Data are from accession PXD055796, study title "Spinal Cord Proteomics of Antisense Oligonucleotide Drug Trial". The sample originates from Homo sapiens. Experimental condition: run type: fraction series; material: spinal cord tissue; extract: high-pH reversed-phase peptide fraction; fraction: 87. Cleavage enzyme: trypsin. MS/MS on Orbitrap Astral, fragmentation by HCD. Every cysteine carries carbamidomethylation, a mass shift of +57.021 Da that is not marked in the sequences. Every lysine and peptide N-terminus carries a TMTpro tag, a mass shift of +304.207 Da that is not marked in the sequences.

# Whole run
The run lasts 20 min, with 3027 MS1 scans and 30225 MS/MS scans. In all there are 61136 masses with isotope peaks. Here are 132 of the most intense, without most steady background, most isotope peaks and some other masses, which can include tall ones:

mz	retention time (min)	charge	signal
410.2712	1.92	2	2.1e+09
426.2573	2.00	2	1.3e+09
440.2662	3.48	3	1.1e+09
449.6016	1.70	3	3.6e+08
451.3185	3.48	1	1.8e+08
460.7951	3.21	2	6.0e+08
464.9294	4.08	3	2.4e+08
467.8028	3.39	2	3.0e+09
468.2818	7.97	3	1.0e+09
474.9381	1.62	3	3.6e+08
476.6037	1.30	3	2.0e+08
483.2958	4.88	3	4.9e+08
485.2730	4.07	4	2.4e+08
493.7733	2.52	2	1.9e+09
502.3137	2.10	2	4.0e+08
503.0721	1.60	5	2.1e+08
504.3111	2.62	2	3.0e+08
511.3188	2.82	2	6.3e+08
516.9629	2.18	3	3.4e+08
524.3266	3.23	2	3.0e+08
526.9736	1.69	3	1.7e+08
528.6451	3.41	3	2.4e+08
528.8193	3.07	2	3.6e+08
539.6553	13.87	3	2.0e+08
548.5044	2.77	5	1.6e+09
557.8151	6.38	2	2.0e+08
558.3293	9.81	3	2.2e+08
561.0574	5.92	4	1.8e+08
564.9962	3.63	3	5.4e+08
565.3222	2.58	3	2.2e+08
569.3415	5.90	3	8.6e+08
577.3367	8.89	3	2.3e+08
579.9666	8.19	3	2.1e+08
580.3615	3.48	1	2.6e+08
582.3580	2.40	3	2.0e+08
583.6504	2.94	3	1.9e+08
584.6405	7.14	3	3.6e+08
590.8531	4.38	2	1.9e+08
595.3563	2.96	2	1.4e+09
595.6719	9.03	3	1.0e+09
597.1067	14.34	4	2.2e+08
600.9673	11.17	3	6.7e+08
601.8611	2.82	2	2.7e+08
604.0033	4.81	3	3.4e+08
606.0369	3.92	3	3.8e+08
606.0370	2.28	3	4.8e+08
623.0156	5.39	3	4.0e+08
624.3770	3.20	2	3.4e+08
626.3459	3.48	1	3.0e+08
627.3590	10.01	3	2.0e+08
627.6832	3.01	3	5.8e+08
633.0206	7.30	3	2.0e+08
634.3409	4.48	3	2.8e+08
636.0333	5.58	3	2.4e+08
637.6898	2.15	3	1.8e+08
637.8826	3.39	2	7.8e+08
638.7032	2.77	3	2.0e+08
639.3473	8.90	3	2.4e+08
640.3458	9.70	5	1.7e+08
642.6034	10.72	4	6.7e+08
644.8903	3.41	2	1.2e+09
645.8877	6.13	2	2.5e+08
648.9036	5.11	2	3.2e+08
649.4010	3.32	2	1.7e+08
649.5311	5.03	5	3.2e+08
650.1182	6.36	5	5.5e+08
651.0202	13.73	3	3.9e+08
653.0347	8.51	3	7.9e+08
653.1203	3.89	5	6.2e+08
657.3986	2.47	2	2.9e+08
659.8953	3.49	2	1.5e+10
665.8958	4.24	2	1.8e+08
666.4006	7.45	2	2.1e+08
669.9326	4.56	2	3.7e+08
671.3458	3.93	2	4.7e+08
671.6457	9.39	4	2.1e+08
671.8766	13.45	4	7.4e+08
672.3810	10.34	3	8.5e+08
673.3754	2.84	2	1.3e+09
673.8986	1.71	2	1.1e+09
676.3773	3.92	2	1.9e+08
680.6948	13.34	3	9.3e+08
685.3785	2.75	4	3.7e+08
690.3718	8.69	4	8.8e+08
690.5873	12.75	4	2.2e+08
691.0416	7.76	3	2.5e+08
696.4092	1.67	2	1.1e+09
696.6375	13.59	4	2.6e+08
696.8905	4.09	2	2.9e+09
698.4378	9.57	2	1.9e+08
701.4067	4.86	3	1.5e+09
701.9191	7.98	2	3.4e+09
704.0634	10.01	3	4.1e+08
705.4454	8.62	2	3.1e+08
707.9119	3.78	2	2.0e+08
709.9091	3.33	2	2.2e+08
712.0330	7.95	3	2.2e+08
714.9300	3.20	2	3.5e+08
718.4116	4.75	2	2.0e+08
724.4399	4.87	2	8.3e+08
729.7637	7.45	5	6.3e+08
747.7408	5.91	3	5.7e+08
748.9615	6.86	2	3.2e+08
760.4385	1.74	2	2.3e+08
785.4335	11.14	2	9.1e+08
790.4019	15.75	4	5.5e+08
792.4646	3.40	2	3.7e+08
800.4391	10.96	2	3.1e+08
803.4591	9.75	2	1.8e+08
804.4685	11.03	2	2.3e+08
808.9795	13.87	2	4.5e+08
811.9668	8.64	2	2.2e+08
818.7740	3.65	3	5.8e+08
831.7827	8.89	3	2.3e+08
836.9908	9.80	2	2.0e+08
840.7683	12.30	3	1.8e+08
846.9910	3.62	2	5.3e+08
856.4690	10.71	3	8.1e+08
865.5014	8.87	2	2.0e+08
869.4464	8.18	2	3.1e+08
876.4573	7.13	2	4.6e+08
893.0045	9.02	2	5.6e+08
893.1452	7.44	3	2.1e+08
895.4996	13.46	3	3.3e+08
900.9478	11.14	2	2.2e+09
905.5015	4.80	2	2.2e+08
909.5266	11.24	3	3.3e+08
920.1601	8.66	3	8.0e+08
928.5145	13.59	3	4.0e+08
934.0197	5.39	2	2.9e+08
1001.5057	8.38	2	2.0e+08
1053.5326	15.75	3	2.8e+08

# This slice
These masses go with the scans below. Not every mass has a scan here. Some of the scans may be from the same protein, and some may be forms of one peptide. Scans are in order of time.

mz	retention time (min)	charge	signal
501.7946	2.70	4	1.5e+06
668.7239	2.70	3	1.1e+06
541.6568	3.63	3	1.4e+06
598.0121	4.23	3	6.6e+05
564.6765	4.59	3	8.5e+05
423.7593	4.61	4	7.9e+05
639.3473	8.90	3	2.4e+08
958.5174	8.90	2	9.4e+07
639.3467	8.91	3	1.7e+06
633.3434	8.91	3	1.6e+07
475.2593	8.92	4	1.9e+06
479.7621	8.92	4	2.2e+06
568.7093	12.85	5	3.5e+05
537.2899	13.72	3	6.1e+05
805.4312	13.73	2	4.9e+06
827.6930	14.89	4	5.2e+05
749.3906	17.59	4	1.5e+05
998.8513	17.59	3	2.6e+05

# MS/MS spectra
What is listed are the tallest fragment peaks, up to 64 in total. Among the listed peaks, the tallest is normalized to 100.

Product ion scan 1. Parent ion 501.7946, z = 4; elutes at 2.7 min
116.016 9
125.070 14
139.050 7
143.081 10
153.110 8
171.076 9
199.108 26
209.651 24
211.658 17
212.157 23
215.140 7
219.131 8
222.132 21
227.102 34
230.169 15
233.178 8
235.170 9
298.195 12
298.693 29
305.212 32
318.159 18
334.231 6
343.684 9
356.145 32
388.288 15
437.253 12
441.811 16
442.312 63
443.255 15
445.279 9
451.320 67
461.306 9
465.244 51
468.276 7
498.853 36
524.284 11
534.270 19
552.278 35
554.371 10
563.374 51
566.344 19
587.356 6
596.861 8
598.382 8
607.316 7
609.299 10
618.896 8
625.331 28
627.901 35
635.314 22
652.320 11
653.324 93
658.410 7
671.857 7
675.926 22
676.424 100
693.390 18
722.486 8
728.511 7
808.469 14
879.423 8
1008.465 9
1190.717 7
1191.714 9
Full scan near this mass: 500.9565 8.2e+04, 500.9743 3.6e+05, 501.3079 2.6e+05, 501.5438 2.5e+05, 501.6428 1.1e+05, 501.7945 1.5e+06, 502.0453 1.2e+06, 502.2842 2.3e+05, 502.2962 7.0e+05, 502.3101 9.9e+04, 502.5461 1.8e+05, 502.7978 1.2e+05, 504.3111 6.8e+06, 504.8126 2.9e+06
Interpreted peaks: 451.32 y1; 442.31 y2 2+; 498.85 y3 2+; 563.37 y4 2+; 627.90 y5 2+; 676.42 y6 2+; 465.24 b1; 552.28 b2; 653.32 b3; 879.42 b5; 1008.47 b6; 554.37 y4-H2O 2+; 618.90 y5-H2O 2+; 534.27 b2-H2O; 635.31 b3-H2O; 437.25 a1; 524.28 a2; 625.33 a3; 199.11 int(TP); 227.10 int(PE); 356.15 int(PEE); 305.21 intact tag
Putative IDs:
#1 CSTPEEIKK: 99%
Source protein: Destrin (DSTN, P60981)

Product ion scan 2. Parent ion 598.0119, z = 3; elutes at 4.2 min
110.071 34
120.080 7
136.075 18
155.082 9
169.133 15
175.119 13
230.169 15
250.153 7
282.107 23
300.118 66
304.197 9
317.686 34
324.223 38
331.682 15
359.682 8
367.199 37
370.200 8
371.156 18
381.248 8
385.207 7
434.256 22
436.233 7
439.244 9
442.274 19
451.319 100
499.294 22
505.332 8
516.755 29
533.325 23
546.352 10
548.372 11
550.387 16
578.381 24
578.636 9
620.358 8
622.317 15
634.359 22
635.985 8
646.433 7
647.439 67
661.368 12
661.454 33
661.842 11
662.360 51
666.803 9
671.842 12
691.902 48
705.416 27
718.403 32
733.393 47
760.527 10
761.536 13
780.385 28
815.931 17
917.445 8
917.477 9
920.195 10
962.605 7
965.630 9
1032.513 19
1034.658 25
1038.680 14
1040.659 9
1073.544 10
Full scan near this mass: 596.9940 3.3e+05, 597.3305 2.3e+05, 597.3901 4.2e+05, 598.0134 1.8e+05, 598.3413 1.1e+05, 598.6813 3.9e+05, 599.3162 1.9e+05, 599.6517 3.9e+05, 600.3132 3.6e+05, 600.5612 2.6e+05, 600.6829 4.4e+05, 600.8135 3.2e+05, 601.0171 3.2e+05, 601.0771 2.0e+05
Interpreted peaks: 451.32 y1; 550.39 y2; 647.44 y3; 324.22 y3 2+; 760.53 y4; 442.27 b1; 499.29 b2; 250.15 b2 2+; 662.36 b3; 331.68 b3 2+; 733.39 b4; 367.20 b4 2+; 917.48 b6; 1032.51 b7; 516.76 b7 2+; 634.36 a3; 282.11 int(PSD-H2O); 300.12 int(PSD); 371.16 int(APSD); 110.07 imm H; 136.08 imm Y
Putative IDs:
#1 HGYAPSDLPVK: 99%
Source protein: General transcription factor 3C polypeptide 5 (GTF3C5, Q9Y5Q8)

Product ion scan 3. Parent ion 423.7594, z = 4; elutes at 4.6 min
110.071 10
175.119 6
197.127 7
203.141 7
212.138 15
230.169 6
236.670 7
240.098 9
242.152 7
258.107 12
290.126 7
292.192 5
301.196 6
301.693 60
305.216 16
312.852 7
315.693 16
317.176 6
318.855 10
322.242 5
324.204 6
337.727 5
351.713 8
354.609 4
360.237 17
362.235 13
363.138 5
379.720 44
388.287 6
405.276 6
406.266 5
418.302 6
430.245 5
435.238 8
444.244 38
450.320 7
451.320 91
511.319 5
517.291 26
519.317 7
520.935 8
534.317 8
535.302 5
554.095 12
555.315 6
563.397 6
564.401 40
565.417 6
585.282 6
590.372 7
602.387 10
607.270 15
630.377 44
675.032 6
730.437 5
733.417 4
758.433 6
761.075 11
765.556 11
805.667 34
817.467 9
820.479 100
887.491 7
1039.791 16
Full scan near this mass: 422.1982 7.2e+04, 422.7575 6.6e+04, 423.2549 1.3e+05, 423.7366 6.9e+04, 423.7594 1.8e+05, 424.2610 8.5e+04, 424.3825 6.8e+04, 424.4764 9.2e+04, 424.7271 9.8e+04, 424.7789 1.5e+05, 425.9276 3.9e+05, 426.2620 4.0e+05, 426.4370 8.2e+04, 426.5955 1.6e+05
Interpreted peaks: 451.32 y1; 564.40 y2; 602.39 b3; 730.44 b4; 817.47 b5
Putative IDs:
#1 SLPQSDPVLK: 98%
Source protein: Glyoxalase domain-containing protein 4 (GLOD4, Q9HC38)

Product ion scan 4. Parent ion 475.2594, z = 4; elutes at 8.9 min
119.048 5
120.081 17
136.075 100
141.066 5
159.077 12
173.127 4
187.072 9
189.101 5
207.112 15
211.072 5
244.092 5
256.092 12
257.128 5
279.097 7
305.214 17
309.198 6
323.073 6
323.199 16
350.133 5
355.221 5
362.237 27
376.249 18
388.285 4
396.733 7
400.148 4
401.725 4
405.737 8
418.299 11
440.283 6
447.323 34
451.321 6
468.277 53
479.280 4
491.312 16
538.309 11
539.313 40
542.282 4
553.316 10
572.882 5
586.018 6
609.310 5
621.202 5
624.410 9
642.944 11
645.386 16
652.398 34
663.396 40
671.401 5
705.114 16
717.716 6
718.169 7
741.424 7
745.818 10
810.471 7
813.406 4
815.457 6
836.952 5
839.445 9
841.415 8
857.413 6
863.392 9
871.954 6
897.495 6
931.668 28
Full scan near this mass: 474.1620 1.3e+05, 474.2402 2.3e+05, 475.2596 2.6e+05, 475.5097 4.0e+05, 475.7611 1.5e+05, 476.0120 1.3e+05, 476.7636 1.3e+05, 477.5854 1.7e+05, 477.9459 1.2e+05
Interpreted peaks: 451.32 y1; 663.40 y3; 810.47 y4; 405.74 y4 2+; 897.50 y5; 542.28 y7 2+; 468.28 b1; 539.31 b2; 652.40 b3; 815.46 b4; 645.39 y3-H2O; 323.20 y3-H2O 2+; 396.73 y4-H2O 2+; 440.28 a1; 624.41 a3; 141.07 int(AS-H2O); 159.08 int(AS); 187.07 int(DA); 279.10 int(YD); 350.13 int(YDA); 120.08 imm F; 136.08 imm Y; 305.21 intact tag
Putative IDs:
#1 YALYDASFET[Dehydrated]K: 60%
#2 YALYDASFE[Dehydrated]TK: 30%
Same sequence; the site is what is uncertain.
Source protein: Destrin (DSTN, P60981)

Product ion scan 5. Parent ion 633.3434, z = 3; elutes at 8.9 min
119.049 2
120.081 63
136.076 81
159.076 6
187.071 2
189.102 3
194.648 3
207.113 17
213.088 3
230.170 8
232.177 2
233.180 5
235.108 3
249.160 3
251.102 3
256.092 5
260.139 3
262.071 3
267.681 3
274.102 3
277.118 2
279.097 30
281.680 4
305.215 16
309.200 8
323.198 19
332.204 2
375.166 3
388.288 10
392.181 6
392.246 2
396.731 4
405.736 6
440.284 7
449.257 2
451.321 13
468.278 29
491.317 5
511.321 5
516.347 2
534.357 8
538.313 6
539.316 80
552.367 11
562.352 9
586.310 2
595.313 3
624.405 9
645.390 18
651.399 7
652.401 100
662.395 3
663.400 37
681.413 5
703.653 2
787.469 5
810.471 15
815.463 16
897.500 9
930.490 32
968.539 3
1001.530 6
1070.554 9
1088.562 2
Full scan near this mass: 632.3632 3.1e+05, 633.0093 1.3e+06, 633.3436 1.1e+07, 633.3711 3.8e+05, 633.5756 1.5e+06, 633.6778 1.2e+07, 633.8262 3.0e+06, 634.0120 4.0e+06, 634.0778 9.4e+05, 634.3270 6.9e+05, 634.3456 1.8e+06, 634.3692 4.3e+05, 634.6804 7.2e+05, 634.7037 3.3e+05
Interpreted peaks: 451.32 y1; 534.36 y2; 267.68 y2 2+; 663.40 y3; 332.20 y3 2+; 810.47 y4; 405.74 y4 2+; 897.50 y5; 449.26 y5 2+; 968.54 y6; 468.28 b1; 539.32 b2; 652.40 b3; 815.46 b4; 930.49 b5; 1001.53 b6; 1088.56 b7; 516.35 y2-H2O; 645.39 y3-H2O; 323.20 y3-H2O 2+; 396.73 y4-H2O 2+; 1070.55 b7-H2O; 440.28 a1; 511.32 a2; 624.41 a3; 787.47 a4; 159.08 int(AS); 187.07 int(DA); 207.11 int(SF-CO); 213.09 int(ET[Dehydrated]); 235.11 int(SF); 251.10 int(YD-CO); 256.09 int(DAS-H2O); 274.10 int(DAS); 277.12 int(FE); 279.10 int(YD); 392.18 int(LYD); 120.08 imm F; 136.08 imm Y; 305.22 intact tag
Putative IDs:
#1 YALYDASFET[Dehydrated]K: 80%
#2 YALYDASFE[Dehydrated]TK: 10%
Same sequence; the site is what is uncertain.
Source protein: Destrin (DSTN, P60981)

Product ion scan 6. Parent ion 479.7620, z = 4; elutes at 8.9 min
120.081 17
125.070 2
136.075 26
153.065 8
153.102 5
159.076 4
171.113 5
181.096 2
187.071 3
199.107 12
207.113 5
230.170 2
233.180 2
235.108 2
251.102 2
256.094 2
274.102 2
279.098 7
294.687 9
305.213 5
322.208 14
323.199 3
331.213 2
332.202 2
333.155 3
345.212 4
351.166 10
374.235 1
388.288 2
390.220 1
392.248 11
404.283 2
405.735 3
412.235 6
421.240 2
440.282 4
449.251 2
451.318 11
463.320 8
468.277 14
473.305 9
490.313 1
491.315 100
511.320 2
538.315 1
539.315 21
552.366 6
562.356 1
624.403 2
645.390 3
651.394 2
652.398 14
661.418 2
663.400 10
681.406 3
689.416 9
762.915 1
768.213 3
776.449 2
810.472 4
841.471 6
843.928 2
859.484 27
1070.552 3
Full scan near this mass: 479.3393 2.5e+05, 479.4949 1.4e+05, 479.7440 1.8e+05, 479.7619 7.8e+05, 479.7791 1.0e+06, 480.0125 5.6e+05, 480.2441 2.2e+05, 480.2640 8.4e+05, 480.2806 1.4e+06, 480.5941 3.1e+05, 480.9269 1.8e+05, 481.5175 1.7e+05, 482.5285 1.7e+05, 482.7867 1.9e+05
Interpreted peaks: 451.32 y1; 552.37 y2; 681.41 y3; 468.28 b1; 539.32 b2; 652.40 b3; 663.40 y3-H2O; 332.20 y3-H2O 2+; 810.47 y4-H2O; 405.74 y4-H2O 2+; 449.25 y5-H2O 2+; 1070.55 b7-H2O; 440.28 a1; 511.32 a2; 624.40 a3; 256.09 int(DAS-H2O); 274.10 int(DAS); 120.08 imm F; 136.08 imm Y; 305.21 intact tag
Putative IDs:
#1 YALYDASFETK: 99%
Source protein: Destrin (DSTN, P60981)

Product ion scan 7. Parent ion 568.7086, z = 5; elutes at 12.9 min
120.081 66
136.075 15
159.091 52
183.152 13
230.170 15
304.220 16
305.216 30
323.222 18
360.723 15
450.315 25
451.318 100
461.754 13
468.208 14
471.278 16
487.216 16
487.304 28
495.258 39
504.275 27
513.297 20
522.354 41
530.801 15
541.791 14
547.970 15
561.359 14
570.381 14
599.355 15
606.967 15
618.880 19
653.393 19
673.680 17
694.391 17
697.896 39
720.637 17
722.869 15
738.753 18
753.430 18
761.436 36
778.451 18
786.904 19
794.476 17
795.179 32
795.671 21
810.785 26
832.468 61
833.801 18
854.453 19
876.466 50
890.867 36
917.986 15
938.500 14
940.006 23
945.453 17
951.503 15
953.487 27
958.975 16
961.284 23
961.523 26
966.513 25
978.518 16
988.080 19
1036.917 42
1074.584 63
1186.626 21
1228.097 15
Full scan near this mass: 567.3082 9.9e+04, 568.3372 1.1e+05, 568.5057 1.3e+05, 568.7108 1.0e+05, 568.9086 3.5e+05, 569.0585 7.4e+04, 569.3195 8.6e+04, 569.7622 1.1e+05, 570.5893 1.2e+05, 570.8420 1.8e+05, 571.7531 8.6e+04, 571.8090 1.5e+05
Interpreted peaks: 451.32 y1; 522.35 y2; 938.50 y11 2+; 761.44 b4; 832.47 b5; 120.08 imm F; 159.09 imm W
Putative IDs:
#1 LLDDAMAADKSDEWFAK picked at isotope +1: 80%
#2 anything else: 20%
Source protein: Glyoxalase domain-containing protein 4 (GLOD4, Q9HC38), if the peptide is right

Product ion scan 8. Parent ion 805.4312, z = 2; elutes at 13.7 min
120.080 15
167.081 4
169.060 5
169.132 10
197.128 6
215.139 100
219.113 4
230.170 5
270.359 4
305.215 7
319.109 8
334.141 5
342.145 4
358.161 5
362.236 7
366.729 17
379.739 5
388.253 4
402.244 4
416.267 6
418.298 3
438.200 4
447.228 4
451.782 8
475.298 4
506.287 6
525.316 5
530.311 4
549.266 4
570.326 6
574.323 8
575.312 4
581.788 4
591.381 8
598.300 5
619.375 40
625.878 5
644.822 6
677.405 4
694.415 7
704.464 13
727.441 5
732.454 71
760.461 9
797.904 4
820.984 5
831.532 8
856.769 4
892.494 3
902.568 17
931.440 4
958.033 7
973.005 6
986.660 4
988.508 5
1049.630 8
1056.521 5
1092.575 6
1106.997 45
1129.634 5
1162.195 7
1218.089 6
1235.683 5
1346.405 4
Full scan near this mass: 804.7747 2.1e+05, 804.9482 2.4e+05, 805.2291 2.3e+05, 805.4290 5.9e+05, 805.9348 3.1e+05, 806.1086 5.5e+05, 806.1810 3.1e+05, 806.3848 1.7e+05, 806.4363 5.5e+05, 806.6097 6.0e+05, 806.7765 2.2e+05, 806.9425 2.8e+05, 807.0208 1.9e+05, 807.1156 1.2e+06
Interpreted peaks: 215.14 y2; 362.24 b1; 506.29 b3; 619.38 b4; 732.45 b5; 831.53 b6; 902.57 b7; 1049.63 b8; 1235.68 b10; 197.13 y2-H2O; 591.38 a4; 704.46 a5; 219.11 int(AF); 334.14 int(FEG); 120.08 imm F; 305.22 intact tag
Putative IDs:
#1 GGSLIVAFEGCPV: 99%
Source protein: Destrin (DSTN, P60981)

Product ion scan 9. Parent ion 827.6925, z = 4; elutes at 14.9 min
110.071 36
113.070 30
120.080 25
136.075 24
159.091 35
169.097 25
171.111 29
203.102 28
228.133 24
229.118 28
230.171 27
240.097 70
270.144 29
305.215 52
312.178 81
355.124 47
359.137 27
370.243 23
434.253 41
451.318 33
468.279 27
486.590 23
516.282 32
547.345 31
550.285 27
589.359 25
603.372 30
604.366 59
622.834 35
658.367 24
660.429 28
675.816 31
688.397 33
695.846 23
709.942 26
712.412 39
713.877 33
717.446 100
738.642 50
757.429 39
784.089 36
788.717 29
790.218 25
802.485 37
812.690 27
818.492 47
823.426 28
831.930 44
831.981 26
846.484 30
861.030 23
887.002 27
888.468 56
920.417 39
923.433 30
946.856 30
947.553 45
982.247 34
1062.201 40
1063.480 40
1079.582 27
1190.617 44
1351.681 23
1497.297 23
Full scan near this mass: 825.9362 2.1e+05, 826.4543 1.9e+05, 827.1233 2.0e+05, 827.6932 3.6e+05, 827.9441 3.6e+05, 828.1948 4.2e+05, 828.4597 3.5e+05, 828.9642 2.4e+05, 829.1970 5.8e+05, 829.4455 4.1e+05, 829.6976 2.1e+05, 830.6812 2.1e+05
Interpreted peaks: 312.18 y2; 831.93 y11 2+; 888.47 y12 2+; 434.25 b1; 547.35 b2; 604.37 b3; 717.45 b4; 818.49 b5; 947.55 b6; 1190.62 b8; 823.43 y11-NH3 2+; 110.07 imm H; 120.08 imm F; 305.22 intact tag
Putative IDs:
#1 ELGLTEQDIIDLPALFKMDEDHR picked at isotope +1: 90%
Source protein: Protein-arginine deiminase type-2 (PADI2, Q9Y2J8)

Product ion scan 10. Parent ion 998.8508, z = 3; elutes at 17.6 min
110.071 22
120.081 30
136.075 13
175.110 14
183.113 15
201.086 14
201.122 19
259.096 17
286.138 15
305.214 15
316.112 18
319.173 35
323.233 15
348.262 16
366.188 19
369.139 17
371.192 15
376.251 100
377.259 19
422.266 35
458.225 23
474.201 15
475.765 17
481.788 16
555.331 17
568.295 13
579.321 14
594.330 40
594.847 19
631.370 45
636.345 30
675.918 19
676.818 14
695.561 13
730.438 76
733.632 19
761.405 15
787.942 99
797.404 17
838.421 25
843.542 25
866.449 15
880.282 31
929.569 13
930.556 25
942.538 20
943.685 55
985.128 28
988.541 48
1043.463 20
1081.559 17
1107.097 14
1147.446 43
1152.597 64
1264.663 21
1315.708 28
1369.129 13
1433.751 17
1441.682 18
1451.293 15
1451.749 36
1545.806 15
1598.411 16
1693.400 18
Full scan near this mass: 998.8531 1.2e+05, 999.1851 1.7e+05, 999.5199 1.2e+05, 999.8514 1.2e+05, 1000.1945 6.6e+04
Interpreted peaks: 319.17 y3; 579.32 y5; 636.35 y6; 838.42 y8; 1264.66 y12; 376.25 b1; 631.37 b4; 730.44 b5; 930.56 b7; 348.26 a1; 286.14 int(VEG); 316.11 int(EGE); 371.19 int(GELA); 458.23 int(LSQE); 120.08 imm F; 305.21 intact tag
Putative IDs:
#1 APGTVLSQEEVEGELAELAMGFLGSR: 90%
Source protein: Protein phosphatase 1F (PPM1F, P49593)

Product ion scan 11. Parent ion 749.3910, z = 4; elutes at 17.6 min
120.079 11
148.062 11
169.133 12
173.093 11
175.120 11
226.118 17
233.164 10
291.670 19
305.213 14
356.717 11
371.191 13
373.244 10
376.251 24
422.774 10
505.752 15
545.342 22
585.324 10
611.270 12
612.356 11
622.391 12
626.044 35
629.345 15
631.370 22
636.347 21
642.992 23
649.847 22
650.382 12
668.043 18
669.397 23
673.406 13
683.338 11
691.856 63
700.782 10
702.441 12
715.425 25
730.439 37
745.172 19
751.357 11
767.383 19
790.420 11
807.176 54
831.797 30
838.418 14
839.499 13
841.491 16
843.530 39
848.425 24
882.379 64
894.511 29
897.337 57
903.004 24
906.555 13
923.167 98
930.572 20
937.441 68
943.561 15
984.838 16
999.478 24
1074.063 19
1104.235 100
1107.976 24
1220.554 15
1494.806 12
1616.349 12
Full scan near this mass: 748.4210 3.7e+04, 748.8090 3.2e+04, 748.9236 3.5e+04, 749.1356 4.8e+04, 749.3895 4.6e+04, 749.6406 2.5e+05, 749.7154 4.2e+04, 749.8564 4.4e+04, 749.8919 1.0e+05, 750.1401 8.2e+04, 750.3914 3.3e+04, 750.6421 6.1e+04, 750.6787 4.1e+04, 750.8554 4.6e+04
Same neutral mass as scan 10, at another charge and at about the same time. The peaks in common include scan 10's b1, b4, b5, b7, y6 and y8.
Interpreted peaks: 175.12 y1; 636.35 y6; 767.38 y7; 838.42 y8; 376.25 b1; 631.37 b4; 730.44 b5; 843.53 b6; 930.57 b7; 120.08 imm F; 305.21 intact tag
Putative IDs:
#1 APGTVLSQEEVEGELAELAMGFLGSR: 90%
Source protein: Protein phosphatase 1F (PPM1F, P49593)

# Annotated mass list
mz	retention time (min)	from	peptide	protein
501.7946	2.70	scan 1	CSTPEEIKK	DSTN
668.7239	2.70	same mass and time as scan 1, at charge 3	CSTPEEIKK	DSTN
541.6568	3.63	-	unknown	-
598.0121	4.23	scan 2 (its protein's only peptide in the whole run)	HGYAPSDLPVK	GTF3C5 (rests on one peptide)
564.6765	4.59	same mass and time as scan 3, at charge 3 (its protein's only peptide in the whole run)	SLPQSDPVLK	GLOD4 (rests on one peptide)
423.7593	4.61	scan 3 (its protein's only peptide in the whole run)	SLPQSDPVLK	GLOD4 (rests on one peptide)
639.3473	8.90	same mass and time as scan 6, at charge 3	YALYDASFETK	DSTN
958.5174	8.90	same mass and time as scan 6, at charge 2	YALYDASFETK	DSTN
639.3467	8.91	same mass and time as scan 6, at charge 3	YALYDASFETK	DSTN
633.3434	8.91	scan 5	YALYDASFET[Dehydrated]K (site uncertain)	DSTN
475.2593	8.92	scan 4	YALYDASFET[Dehydrated]K (site uncertain)	DSTN
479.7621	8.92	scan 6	YALYDASFETK	DSTN
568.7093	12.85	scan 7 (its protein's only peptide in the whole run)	LLDDAMAADKSDEWFAK picked at isotope +1 (uncertain)	GLOD4, if the peptide is right (rests on one peptide)
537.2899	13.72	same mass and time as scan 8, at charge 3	GGSLIVAFEGCPV	DSTN
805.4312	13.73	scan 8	GGSLIVAFEGCPV	DSTN
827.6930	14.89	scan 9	ELGLTEQDIIDLPALFKMDEDHR picked at isotope +1	PADI2
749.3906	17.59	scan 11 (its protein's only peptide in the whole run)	APGTVLSQEEVEGELAELAMGFLGSR	PPM1F (rests on one peptide)
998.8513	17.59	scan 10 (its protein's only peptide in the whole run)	APGTVLSQEEVEGELAELAMGFLGSR	PPM1F (rests on one peptide)

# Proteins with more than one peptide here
- Scans 1, 4, 5, 6 and 8: 3 peptides of Destrin (DSTN, P60981). These scans cover residues 23-31, 82-92 and 153-165 of its 165 residues.